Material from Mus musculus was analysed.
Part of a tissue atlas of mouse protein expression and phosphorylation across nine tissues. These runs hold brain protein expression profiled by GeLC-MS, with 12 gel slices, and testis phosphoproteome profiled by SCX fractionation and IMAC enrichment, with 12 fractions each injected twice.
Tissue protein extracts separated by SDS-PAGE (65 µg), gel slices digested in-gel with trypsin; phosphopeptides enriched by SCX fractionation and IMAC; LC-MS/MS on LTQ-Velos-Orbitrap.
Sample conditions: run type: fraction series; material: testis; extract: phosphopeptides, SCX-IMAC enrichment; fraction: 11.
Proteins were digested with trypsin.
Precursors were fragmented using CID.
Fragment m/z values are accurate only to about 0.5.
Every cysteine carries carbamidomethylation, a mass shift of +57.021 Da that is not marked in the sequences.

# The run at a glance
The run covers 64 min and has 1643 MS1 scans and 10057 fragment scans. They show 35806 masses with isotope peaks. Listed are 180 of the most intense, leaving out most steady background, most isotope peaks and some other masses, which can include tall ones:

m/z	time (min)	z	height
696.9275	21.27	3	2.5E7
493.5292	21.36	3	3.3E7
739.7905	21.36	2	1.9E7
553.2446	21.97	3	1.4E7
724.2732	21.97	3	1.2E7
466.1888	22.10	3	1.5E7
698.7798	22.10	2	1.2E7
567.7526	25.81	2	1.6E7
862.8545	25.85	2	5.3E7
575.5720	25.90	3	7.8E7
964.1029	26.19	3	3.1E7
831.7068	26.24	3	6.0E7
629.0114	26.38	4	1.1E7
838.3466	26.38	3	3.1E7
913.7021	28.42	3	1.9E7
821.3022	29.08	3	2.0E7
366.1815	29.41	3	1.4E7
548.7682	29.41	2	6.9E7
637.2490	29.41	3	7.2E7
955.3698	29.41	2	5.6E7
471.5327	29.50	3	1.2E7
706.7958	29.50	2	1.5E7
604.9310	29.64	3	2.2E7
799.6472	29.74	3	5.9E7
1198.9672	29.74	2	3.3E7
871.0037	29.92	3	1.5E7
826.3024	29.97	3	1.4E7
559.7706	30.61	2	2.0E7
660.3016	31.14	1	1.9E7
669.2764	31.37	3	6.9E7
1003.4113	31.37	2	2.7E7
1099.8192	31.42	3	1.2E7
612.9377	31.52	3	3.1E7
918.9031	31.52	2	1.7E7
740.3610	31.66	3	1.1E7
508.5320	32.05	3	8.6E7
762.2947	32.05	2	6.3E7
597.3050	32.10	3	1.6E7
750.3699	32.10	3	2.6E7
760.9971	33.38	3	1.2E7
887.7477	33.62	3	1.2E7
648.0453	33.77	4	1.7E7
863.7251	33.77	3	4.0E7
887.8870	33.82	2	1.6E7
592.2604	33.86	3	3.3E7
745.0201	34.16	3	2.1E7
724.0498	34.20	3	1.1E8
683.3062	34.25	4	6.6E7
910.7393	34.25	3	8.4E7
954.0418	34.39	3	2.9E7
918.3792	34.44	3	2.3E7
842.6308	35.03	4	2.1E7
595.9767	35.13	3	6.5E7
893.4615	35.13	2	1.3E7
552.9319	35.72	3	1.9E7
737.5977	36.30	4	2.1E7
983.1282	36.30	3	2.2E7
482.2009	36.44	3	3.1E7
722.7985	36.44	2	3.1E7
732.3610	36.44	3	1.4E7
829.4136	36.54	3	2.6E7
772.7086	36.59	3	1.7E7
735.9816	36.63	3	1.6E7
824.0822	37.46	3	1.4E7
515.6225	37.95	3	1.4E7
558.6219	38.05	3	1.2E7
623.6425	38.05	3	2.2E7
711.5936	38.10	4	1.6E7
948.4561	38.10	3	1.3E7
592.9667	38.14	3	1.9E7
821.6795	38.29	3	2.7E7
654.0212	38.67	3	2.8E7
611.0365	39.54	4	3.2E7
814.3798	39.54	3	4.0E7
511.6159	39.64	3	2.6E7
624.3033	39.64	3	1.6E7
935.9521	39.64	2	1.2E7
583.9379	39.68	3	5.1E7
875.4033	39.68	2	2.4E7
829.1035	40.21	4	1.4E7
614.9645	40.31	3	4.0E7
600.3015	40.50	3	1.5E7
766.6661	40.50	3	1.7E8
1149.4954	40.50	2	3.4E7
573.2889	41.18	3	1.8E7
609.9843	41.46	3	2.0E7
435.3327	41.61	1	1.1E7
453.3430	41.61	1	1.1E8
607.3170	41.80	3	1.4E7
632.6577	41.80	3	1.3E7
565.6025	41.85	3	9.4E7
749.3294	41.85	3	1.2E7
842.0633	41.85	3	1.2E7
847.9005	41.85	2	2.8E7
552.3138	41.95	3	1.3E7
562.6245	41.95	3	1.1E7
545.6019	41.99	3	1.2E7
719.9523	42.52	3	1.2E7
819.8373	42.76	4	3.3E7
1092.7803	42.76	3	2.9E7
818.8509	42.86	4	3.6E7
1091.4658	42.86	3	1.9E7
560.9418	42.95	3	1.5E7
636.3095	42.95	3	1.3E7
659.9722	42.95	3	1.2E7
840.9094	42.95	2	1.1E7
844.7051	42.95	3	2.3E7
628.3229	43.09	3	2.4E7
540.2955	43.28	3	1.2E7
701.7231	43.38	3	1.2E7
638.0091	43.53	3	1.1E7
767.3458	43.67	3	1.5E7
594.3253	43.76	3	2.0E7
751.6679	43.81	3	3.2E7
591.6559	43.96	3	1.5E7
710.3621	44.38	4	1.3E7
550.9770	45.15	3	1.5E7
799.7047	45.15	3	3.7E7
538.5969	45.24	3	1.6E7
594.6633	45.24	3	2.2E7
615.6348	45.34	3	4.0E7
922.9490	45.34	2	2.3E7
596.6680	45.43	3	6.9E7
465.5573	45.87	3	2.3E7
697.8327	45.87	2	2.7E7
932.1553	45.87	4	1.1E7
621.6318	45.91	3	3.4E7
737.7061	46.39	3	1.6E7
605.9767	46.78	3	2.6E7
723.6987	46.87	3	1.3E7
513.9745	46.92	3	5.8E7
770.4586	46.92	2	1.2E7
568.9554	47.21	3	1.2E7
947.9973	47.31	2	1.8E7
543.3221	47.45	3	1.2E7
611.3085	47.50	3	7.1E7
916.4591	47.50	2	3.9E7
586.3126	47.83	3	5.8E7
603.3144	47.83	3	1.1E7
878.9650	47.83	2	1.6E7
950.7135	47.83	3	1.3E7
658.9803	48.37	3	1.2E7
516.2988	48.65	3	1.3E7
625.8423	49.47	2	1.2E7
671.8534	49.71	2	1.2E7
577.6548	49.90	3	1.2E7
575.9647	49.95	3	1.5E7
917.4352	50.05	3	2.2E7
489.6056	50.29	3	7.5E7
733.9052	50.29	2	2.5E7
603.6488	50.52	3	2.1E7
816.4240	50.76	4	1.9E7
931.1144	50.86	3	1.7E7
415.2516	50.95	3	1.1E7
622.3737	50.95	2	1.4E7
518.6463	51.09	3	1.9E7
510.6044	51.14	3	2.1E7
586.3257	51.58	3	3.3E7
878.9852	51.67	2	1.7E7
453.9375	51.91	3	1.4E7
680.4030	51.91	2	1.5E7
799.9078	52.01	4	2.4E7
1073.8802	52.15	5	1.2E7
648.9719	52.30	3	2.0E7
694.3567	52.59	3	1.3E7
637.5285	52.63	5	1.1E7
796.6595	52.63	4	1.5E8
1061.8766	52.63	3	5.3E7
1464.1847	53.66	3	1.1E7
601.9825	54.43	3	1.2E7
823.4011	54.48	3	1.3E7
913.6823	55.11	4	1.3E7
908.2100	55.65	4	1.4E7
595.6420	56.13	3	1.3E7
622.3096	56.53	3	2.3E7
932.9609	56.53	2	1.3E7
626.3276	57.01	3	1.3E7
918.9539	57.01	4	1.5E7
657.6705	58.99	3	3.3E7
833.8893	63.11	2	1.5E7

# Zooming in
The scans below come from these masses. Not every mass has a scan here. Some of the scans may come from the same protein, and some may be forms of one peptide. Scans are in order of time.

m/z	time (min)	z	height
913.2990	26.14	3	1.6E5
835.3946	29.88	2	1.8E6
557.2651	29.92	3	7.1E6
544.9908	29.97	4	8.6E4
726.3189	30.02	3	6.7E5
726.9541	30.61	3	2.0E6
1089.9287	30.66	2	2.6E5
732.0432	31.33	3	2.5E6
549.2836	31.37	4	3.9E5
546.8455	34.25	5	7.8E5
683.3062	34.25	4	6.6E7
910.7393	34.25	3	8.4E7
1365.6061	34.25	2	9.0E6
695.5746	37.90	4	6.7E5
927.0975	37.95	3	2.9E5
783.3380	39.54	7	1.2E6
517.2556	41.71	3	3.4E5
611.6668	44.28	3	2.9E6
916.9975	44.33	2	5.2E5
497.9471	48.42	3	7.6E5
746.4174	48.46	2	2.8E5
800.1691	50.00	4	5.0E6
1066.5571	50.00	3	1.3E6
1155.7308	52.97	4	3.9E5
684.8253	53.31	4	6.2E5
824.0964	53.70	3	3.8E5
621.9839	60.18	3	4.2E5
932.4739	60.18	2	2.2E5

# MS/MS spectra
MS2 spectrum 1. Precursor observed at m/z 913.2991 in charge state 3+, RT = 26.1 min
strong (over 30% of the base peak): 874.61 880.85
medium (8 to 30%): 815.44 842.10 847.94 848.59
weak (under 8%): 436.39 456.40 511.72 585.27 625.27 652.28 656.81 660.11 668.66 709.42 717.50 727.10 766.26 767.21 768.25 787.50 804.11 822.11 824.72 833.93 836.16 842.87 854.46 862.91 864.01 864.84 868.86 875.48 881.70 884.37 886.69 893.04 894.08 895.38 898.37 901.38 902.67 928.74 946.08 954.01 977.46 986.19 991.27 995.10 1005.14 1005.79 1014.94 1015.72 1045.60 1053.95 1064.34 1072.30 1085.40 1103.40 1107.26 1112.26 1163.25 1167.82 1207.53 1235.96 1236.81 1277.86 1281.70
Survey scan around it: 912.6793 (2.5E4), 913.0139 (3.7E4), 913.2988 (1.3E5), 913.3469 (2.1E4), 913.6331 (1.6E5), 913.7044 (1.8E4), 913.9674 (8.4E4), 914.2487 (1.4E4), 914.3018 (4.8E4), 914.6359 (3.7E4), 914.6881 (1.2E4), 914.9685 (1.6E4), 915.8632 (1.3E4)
Assignments: [(880.85, "precursor-H3PO4+++"), (874.61, "y15++ or b14++"), (660.11, "b11-H3PO4++"), (652.28, "y6")]
Peptide matches:
- WKAEGHS(+79.97)DEES(+79.97)DSEGS(+79.97)DSESSSR, 35%
- WKAEGHS(+79.97)DEES(+79.97)DS(+79.97)EGSDSESSSR, 30%
- WKAEGHSDEES(+79.97)DS(+79.97)EGS(+79.97)DSESSSR, 10%
- WKAEGHS(+79.97)DEESDS(+79.97)EGS(+79.97)DSESSSR, 10%
The doubt is over which residue is modified.
From: Serine/threonine-protein kinase 26 (Stk26, Q99JT2)

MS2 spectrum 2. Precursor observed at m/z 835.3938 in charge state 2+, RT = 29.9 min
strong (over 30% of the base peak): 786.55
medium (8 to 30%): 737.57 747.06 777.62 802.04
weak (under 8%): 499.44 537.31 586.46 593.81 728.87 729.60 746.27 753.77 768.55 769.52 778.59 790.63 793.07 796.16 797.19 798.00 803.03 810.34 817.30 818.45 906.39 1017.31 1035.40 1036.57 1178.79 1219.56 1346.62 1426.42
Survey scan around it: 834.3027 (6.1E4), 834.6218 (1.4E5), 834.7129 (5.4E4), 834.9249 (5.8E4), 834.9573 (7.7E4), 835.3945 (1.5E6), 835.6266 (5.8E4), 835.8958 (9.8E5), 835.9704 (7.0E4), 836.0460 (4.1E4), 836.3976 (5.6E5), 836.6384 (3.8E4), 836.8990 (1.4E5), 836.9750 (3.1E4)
Assignments: [(786.55, "precursor-H3PO4++"), (537.31, "b5-H3PO4"), (1035.40, "y9"), (1346.62, "y12"), (810.34, "y7"), (1036.57, "y9 isotope")]
Peptide matches:
- S(+79.97)RPLTPKGS(+79.97)PLSNR, 35%
- SRPLT(+79.97)PKGS(+79.97)PLSNR, 30%
- S(+79.97)RPLTPKGSPLS(+79.97)NR, 15%
- SRPLT(+79.97)PKGSPLS(+79.97)NR, 10%
The doubt is over which residue is modified.
From: Serine/threonine-protein kinase VRK3 (Vrk3, Q8K3G5)

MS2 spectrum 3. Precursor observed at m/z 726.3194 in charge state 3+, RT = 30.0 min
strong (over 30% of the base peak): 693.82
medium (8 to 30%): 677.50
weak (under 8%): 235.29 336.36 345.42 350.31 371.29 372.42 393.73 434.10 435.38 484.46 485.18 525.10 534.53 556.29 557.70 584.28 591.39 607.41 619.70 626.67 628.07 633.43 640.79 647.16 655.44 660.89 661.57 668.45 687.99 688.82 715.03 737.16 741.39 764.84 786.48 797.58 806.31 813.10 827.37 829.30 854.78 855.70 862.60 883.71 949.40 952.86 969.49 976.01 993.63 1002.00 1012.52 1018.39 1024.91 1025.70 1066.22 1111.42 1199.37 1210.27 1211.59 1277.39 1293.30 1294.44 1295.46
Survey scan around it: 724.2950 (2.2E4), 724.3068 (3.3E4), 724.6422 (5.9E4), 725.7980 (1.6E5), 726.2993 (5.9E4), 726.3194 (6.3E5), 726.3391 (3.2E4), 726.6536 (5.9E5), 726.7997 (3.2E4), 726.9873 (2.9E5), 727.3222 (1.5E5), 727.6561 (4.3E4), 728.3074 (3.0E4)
Assignments: [(693.82, "precursor-H3PO4+++"), (677.50, "y17-H2O+++"), (1024.91, "y17++"), (952.86, "b17-H3PO4++"), (976.01, "y17-H3PO4++"), (556.29, "b10++"), (1066.22, "y8"), (647.16, "b12-H3PO4++"), (1293.30, "b12-H3PO4"), (393.73, "y6++")]
Peptide matches:
- KNNPDEEANVVT(+79.97)PHT(+79.97)PVR, 99%
From: Retinoblastoma-associated protein (Rb1, P13405)

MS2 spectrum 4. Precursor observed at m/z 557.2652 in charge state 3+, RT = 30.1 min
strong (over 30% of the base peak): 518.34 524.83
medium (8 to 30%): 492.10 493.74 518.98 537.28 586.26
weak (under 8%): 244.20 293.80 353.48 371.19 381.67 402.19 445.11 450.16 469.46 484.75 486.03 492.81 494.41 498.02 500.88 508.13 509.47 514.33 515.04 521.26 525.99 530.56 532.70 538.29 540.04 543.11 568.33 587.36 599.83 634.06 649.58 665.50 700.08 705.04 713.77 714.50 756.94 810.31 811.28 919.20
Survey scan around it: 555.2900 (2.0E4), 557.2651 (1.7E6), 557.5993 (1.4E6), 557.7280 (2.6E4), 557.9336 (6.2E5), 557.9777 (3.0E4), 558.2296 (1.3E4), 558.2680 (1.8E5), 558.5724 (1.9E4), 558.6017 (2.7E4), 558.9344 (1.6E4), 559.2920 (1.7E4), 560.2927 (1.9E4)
Assignments: [(524.83, "precursor-H3PO4+++"), (518.34, "y9++"), (537.28, "b5-H3PO4"), (493.74, "b9-H3PO4++"), (586.26, "y5"), (538.29, "b5-H3PO4 isotope"), (713.77, "y12++"), (381.67, "b7-H3PO4++"), (587.36, "y5 isotope"), (244.20, "b2"), (810.31, "y7"), (811.28, "y7 isotope")]
Peptide matches:
- SRPLT(+79.97)PKGS(+79.97)PLSNR, 80%
- S(+79.97)RPLTPKGS(+79.97)PLSNR, 10%
The doubt is over which residue is modified.
From: Serine/threonine-protein kinase VRK3 (Vrk3, Q8K3G5)

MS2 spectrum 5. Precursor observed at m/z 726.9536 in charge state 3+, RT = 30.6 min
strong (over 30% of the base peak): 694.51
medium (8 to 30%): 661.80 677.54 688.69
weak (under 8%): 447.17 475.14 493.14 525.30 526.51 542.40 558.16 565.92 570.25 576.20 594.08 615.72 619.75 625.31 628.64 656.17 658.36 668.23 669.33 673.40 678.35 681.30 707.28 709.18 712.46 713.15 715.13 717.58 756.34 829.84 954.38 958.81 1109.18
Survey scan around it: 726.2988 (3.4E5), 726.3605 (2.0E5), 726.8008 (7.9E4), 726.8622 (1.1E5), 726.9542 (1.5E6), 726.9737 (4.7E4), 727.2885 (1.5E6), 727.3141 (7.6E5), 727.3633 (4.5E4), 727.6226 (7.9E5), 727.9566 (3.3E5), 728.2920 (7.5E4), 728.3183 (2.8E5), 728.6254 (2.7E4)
Assignments: [(694.51, "precursor-H3PO4+++"), (658.36, "y5"), (656.17, "y15+++"), (756.34, "y11++")]
Peptide matches:
- GRTAS(+79.97)DS(+79.97)DEQQWPEEKR, 45%
- GRT(+79.97)ASDS(+79.97)DEQQWPEEKR, 45%
The doubt is over which residue is modified.
From: Sister chromatid cohesion protein PDS5 homolog B (Pds5b, Q4VA53)

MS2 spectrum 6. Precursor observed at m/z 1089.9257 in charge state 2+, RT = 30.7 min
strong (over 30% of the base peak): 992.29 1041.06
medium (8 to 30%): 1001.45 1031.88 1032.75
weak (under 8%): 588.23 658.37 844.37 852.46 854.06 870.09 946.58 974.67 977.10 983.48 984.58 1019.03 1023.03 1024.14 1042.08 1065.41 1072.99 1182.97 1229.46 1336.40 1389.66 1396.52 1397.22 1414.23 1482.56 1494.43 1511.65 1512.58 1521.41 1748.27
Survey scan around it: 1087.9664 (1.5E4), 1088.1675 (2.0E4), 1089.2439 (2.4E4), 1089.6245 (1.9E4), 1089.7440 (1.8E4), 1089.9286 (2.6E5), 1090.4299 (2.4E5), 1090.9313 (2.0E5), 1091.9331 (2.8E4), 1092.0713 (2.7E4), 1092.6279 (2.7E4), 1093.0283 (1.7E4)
Assignments: [(1041.06, "precursor-H3PO4++"), (983.48, "y15++"), (658.37, "y5"), (1494.43, "y11-NH3"), (844.37, "y6")]
Peptide matches:
- GRTAS(+79.97)DS(+79.97)DEQQWPEEKR, 55%
- GRT(+79.97)ASDS(+79.97)DEQQWPEEKR, 30%
The doubt is over which residue is modified.
From: Sister chromatid cohesion protein PDS5 homolog B (Pds5b, Q4VA53)

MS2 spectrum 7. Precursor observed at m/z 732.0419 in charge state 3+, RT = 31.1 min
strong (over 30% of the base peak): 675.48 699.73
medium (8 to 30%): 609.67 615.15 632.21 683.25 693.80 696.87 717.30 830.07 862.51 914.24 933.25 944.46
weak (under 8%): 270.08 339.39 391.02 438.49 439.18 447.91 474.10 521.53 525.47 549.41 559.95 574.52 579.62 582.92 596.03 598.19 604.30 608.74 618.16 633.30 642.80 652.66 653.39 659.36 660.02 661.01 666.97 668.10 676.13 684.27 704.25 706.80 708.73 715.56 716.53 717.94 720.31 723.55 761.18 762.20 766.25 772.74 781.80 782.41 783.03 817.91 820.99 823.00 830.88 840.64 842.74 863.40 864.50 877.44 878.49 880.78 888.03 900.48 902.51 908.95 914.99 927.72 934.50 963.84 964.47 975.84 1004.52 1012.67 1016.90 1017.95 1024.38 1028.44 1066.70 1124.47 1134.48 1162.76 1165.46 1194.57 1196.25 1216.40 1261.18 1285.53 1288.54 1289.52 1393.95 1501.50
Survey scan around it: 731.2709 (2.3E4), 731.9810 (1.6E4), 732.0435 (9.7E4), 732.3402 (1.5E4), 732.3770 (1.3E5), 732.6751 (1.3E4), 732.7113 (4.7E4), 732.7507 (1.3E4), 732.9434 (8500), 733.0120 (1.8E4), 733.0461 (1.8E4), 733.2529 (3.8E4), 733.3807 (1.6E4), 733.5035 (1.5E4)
Assignments: [(699.73, "precursor-H3PO4+++"), (675.48, "y18+++"), (632.21, "y6"), (609.67, "y16+++ or y17-H3PO4+++"), (914.24, "y17-H3PO4++"), (830.07, "y15++ or b16-H3PO4++"), (717.30, "y13++ or b13++"), (933.25, "y9"), (862.51, "y8"), (615.15, "b6-H2O or y6-NH3"), (683.25, "b19+++"), (863.40, "y8 isotope"), (666.97, "b12++"), (1012.67, "y18++")]
Peptide matches:
- AVVVS(+79.97)PKEENKATEPPPPPK, 99%
From: Cyclin-K (Ccnk, O88874)

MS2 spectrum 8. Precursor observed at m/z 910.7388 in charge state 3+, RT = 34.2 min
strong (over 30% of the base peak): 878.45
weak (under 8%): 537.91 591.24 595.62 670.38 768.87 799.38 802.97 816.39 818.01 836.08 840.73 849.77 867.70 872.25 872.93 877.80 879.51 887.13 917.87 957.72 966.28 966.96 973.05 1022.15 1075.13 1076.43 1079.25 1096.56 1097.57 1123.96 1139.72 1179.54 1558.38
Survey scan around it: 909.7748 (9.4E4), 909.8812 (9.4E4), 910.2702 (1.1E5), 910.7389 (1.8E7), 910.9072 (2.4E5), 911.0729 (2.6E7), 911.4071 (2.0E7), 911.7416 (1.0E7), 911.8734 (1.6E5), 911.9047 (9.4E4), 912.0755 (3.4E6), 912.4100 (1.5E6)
Assignments: [(878.45, "precursor-H3PO4+++"), (802.97, "y21-H3PO4+++"), (1139.72, "y20-H3PO4++"), (966.28, "y16++"), (768.87, "y13-H3PO4++"), (1075.13, "y19-H3PO4++"), (818.01, "y13++")]
Peptide matches:
- LLKEGEEPTVYS(+79.97)DDEEPKDETAR, 95%
From: Membrane-associated progesterone receptor component 1 (Pgrmc1, O55022)

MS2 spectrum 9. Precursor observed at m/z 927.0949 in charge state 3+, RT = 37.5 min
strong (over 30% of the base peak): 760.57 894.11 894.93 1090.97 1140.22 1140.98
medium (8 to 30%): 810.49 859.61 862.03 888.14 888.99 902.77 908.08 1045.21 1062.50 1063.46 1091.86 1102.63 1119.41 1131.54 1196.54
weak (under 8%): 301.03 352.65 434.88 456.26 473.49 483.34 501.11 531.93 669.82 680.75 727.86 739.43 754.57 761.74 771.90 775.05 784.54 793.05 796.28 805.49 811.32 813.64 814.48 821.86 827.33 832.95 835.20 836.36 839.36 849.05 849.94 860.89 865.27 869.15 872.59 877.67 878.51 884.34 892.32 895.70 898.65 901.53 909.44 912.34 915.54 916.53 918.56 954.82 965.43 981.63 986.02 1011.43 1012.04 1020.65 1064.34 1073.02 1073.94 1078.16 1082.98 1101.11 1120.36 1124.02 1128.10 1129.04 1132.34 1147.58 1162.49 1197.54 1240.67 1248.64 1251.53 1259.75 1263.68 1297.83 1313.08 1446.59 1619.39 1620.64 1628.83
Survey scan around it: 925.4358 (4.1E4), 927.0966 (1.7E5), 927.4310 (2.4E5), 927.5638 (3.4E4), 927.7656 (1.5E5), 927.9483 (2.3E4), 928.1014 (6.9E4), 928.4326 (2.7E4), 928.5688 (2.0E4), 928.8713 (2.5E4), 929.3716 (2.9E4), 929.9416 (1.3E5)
Assignments: [(1140.22, "y21++"), (894.93, "precursor-H3PO4+++"), (760.57, "y21+++"), (810.49, "b16-H3PO4++"), (1062.50, "y10"), (1063.46, "y10 isotope"), (908.08, "b17++"), (859.61, "b16++"), (1196.54, "y22++"), (814.48, "y15++"), (1147.58, "y22-H3PO4++"), (1259.75, "b24++"), (301.03, "b3"), (965.43, "y9")]
Peptide matches:
- SVNSIPAACHDNGRAS(+79.97)PPPPPAFPSR, 98%
From: Cytosolic carboxypeptidase-like protein 5 (Agbl5, Q09M02)

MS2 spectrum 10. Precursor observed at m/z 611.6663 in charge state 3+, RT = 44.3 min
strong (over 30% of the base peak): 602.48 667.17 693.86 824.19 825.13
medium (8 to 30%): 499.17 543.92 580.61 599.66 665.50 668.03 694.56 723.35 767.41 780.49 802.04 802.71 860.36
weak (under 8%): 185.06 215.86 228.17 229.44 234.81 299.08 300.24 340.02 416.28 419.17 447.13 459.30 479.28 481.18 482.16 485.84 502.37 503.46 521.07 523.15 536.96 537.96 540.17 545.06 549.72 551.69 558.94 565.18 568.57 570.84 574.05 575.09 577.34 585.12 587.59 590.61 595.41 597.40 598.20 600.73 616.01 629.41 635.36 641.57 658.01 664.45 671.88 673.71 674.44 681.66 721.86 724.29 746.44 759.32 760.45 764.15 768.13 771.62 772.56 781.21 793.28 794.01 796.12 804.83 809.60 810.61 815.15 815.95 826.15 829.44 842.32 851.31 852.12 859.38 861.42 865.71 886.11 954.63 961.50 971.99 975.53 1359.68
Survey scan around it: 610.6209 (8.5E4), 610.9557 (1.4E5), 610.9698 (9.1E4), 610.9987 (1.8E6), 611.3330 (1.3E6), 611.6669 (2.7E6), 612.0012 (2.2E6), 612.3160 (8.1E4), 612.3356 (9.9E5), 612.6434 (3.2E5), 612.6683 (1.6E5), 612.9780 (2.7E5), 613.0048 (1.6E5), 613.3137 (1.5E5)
Assignments: [(825.13, "y15++"), (693.86, "y13++"), (767.41, "y14++"), (580.61, "y10++"), (860.36, "y16++"), (665.50, "y12++"), (300.24, "b3"), (185.06, "b2"), (447.13, "b4"), (674.44, "b7"), (616.01, "y11++")]
Peptide matches:
- LADFGVAGQLTDTQIKR, 99%
From: Serine/threonine-protein kinase 26 (Stk26, Q99JT2) (or a close relative)

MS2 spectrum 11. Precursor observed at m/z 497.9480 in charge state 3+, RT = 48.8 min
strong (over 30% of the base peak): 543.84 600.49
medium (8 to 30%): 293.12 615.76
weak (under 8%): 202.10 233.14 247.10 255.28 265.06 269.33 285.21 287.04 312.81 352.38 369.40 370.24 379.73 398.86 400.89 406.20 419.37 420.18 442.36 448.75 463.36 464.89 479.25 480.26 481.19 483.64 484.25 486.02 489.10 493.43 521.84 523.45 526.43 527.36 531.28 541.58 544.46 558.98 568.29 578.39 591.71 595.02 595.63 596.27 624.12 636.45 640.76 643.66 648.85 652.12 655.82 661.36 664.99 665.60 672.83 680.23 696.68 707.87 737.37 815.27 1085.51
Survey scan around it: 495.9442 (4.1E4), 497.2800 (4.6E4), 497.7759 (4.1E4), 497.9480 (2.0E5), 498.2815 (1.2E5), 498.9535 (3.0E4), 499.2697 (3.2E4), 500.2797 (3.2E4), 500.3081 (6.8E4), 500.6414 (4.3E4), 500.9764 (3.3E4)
Assignments: [(600.49, "y10++"), (543.84, "y9++"), (293.12, "b2"), (265.06, "a2"), (664.99, "y11++"), (312.81, "y5++"), (406.20, "b3")]
Peptide matches:
- YEITFTLPPVRR, 99%
From: Adipose-secreted signaling protein (Adissp, Q9D1K7)

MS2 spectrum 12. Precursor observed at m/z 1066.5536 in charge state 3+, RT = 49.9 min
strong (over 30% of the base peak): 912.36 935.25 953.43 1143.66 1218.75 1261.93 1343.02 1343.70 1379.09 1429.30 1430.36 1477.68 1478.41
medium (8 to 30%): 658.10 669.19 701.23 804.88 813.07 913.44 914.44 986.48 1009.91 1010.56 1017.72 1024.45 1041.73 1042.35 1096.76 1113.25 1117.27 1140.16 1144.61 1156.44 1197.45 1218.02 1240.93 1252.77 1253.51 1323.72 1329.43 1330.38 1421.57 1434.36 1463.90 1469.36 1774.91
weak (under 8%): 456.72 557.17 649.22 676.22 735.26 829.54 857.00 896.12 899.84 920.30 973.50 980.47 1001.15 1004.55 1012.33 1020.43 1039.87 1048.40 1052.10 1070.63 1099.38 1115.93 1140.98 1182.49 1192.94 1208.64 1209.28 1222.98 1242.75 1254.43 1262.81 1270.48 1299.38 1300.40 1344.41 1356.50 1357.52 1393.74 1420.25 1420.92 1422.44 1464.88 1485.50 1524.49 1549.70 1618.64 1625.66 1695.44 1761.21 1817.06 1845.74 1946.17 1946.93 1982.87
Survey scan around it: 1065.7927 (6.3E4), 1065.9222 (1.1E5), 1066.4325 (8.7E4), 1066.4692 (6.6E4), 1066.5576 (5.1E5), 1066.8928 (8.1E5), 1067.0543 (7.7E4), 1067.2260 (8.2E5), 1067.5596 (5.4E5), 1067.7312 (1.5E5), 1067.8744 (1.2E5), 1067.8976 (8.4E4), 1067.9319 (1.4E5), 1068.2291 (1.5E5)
Assignments: [(1261.93, "y23++"), (1429.30, "y26++"), (935.25, "y16++"), (1343.02, "y24++"), (1379.09, "y25++"), (912.36, "y8"), (1143.66, "b22++"), (953.43, "y26+++"), (1477.68, "b28++"), (1009.91, "y28+++"), (1253.51, "y11"), (986.48, "y27+++"), (1218.02, "y22++"), (913.44, "y8 isotope"), (1113.25, "y20++"), (1329.43, "b14"), (1421.57, "b27++"), (1117.27, "b12"), (1330.38, "b14 isotope"), (1156.44, "y10"), (1252.77, "y23-H2O++"), (658.10, "b7-H2O"), (1485.50, "b15"), (676.22, "b7"), (1099.38, "b12-H2O"), (1356.50, "b26++"), (1254.43, "y11 isotope"), (857.00, "y15++"), (973.50, "b10"), (456.72, "y8++")]
Peptide matches:
- GIAVTAYSPLGSPDRPYAKPEDPVVMEIPK, 99%
From: Aldo-keto reductase family 1 member B7 (Akr1b7, P21300)

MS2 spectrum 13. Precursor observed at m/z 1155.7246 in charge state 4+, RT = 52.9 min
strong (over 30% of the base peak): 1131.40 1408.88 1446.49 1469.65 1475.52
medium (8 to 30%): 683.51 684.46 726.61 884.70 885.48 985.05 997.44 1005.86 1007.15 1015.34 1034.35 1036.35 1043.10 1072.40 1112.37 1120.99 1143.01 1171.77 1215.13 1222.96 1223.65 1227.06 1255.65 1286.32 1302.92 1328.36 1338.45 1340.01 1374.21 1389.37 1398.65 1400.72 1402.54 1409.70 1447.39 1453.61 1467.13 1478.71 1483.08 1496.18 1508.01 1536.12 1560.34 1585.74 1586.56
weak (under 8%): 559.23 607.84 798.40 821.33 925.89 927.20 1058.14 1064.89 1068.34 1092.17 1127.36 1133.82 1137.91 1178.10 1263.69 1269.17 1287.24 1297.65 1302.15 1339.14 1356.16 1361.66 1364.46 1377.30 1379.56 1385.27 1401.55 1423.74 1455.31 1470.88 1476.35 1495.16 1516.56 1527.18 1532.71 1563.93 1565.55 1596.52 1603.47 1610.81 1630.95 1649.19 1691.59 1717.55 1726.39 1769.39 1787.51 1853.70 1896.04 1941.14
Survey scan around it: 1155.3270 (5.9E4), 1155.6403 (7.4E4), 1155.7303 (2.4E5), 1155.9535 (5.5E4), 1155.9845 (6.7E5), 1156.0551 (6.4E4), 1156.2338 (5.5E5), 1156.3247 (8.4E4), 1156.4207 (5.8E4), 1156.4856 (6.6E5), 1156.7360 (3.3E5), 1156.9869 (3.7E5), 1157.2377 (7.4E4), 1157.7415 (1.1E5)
Assignments: [(1408.88, "y35+++"), (1475.52, "y37+++"), (1446.49, "y36+++"), (1469.65, "y37-H2O+++"), (1015.34, "y16++ or b18-H2O++"), (1508.01, "y38+++"), (1171.77, "y9"), (1112.37, "b29+++"), (1467.13, "y24++"), (1483.08, "b38+++"), (683.51, "y5"), (1338.45, "y22++"), (1222.96, "y20++"), (997.44, "b26+++"), (1516.56, "y12"), (798.40, "y6")]
Peptide matches:
- VPSISTETEEEEVKEEETETSDLFLHDDDDEDEDEYESR, 90%
From: RNA-binding protein 27 (Rbm27, Q5SFM8)

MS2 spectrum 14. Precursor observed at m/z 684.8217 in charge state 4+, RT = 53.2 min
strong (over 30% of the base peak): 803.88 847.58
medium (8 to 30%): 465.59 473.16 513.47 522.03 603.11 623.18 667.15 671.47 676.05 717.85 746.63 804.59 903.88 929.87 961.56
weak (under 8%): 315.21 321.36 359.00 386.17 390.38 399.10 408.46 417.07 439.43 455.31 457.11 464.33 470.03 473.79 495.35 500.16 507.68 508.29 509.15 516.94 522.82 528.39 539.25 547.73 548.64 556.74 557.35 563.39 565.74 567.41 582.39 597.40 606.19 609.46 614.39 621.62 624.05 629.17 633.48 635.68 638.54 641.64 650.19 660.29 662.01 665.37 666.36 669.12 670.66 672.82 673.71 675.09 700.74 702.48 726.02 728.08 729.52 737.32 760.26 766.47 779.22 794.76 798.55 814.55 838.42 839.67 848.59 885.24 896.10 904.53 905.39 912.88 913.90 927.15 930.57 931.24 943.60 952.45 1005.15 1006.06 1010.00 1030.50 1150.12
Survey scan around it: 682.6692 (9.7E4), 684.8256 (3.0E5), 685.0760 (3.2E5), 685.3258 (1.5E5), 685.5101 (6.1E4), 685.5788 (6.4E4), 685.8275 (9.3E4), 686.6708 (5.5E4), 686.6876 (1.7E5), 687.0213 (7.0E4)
Assignments: [(847.58, "y15++"), (803.88, "y14++"), (746.63, "y13++"), (903.88, "y16++"), (961.56, "y17++"), (623.18, "b11++"), (465.59, "b8++"), (473.16, "b9-H3PO4++"), (603.11, "y16+++ or b12-H3PO4++"), (717.85, "y12++"), (522.03, "b9++"), (929.87, "b8")]
Peptide matches:
- ARS(+79.97)MDSSDLSDGAVTLQEYLELKK, 45%
- ARSMDS(+79.97)SDLSDGAVTLQEYLELKK, 35%
- ARSMDSS(+79.97)DLSDGAVTLQEYLELKK, 10%
The doubt is over which residue is modified.
From: GIT ArfGAP 1 (Git1, Q5F258)

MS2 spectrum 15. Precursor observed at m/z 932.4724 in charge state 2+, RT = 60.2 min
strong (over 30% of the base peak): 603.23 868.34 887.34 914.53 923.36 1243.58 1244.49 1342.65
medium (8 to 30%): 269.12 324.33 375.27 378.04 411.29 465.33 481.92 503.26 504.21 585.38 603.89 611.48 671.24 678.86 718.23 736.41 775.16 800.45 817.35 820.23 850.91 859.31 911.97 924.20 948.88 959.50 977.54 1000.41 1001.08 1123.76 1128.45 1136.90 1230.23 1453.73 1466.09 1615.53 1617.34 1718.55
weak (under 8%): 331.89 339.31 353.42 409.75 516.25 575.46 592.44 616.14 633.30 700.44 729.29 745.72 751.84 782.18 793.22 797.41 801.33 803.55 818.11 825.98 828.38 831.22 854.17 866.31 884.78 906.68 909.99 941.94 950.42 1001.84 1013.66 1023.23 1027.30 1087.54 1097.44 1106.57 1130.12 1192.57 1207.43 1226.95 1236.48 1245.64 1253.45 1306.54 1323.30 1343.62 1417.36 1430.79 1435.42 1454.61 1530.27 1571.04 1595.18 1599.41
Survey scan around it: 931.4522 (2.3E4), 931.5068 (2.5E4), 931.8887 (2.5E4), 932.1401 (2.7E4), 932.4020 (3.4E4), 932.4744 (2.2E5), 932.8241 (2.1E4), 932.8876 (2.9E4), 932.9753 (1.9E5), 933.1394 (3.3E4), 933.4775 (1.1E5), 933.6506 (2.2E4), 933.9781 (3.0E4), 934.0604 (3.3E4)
Assignments: [(923.36, "precursor-H2O++"), (1243.58, "y10"), (1244.49, "y10 isotope"), (1342.65, "y11"), (887.34, "y7"), (868.34, "y15++"), (603.23, "b6-H2O"), (817.35, "y14++"), (504.21, "b5-H2O"), (611.48, "y5"), (1000.41, "y8"), (977.54, "b9"), (718.23, "b7-H2O"), (959.50, "b9-H2O"), (736.41, "b7 or y12-H2O++"), (411.29, "y3"), (1128.45, "y9"), (1453.73, "b13"), (375.27, "b4"), (1454.61, "b13 isotope"), (1343.62, "y11 isotope"), (1253.45, "b11"), (1106.57, "b10-H2O"), (1236.48, "b11-NH3")]
Peptide matches:
- ETSGFVDKLFESLYTK, 99%
From: RNA-binding protein 27 (Rbm27, Q5SFM8)

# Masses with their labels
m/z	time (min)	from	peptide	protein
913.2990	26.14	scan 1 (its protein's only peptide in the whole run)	WKAEGHS(+79.97)DEES(+79.97)DSEGS(+79.97)DSESSSR (site uncertain)	Stk26 (rests on one peptide)
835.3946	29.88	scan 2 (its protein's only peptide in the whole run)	S(+79.97)RPLTPKGS(+79.97)PLSNR (site uncertain)	Vrk3 (rests on one peptide)
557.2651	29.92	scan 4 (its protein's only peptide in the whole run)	SRPLT(+79.97)PKGS(+79.97)PLSNR (site uncertain)	Vrk3 (rests on one peptide)
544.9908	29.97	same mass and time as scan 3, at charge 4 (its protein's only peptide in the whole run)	KNNPDEEANVVT(+79.97)PHT(+79.97)PVR	Rb1 (rests on one peptide)
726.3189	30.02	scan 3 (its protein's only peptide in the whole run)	KNNPDEEANVVT(+79.97)PHT(+79.97)PVR	Rb1 (rests on one peptide)
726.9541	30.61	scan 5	GRTAS(+79.97)DS(+79.97)DEQQWPEEKR (site uncertain)	Pds5b
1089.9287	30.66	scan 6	GRTAS(+79.97)DS(+79.97)DEQQWPEEKR (site uncertain)	Pds5b
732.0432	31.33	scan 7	AVVVS(+79.97)PKEENKATEPPPPPK	Ccnk
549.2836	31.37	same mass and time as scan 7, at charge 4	AVVVS(+79.97)PKEENKATEPPPPPK	Ccnk
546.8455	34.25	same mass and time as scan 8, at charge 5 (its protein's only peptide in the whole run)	LLKEGEEPTVYS(+79.97)DDEEPKDETAR	Pgrmc1 (rests on one peptide)
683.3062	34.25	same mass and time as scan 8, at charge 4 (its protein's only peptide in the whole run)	LLKEGEEPTVYS(+79.97)DDEEPKDETAR	Pgrmc1 (rests on one peptide)
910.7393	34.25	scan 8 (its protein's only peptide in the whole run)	LLKEGEEPTVYS(+79.97)DDEEPKDETAR	Pgrmc1 (rests on one peptide)
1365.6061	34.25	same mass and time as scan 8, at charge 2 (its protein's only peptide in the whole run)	LLKEGEEPTVYS(+79.97)DDEEPKDETAR	Pgrmc1 (rests on one peptide)
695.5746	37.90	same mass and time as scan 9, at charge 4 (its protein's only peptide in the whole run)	SVNSIPAACHDNGRAS(+79.97)PPPPPAFPSR	Agbl5 (rests on one peptide)
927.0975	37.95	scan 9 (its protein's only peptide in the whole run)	SVNSIPAACHDNGRAS(+79.97)PPPPPAFPSR	Agbl5 (rests on one peptide)
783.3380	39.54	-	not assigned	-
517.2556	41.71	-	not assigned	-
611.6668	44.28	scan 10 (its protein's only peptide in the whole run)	LADFGVAGQLTDTQIKR	Stk26 (or a close relative) (rests on one peptide)
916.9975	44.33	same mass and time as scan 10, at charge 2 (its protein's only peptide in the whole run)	LADFGVAGQLTDTQIKR	Stk26 (or a close relative) (rests on one peptide)
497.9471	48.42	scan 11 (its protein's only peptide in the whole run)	YEITFTLPPVRR	Adissp (rests on one peptide)
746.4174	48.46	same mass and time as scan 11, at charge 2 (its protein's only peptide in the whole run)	YEITFTLPPVRR	Adissp (rests on one peptide)
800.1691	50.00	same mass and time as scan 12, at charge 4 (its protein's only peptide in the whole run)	GIAVTAYSPLGSPDRPYAKPEDPVVMEIPK	Akr1b7 (rests on one peptide)
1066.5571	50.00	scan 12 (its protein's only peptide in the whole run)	GIAVTAYSPLGSPDRPYAKPEDPVVMEIPK	Akr1b7 (rests on one peptide)
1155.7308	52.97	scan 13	VPSISTETEEEEVKEEETETSDLFLHDDDDEDEDEYESR	Rbm27
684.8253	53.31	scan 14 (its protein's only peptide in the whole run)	ARS(+79.97)MDSSDLSDGAVTLQEYLELKK (site uncertain)	Git1 (rests on one peptide)
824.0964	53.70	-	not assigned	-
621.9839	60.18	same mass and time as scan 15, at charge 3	ETSGFVDKLFESLYTK	Rbm27
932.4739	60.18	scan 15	ETSGFVDKLFESLYTK	Rbm27

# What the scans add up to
- Scans 1 and 10: 2 peptides of Serine/threonine-protein kinase 26 (Stk26, Q99JT2). These scans cover residues 160-176 and 294-316 of its 416 residues. 1 of the peptides could also come from a close relative.
- Scans 13 and 15: 2 peptides of RNA-binding protein 27 (Rbm27, Q5SFM8). These scans cover residues 60-75 and 1018-1056 of its 1060 residues.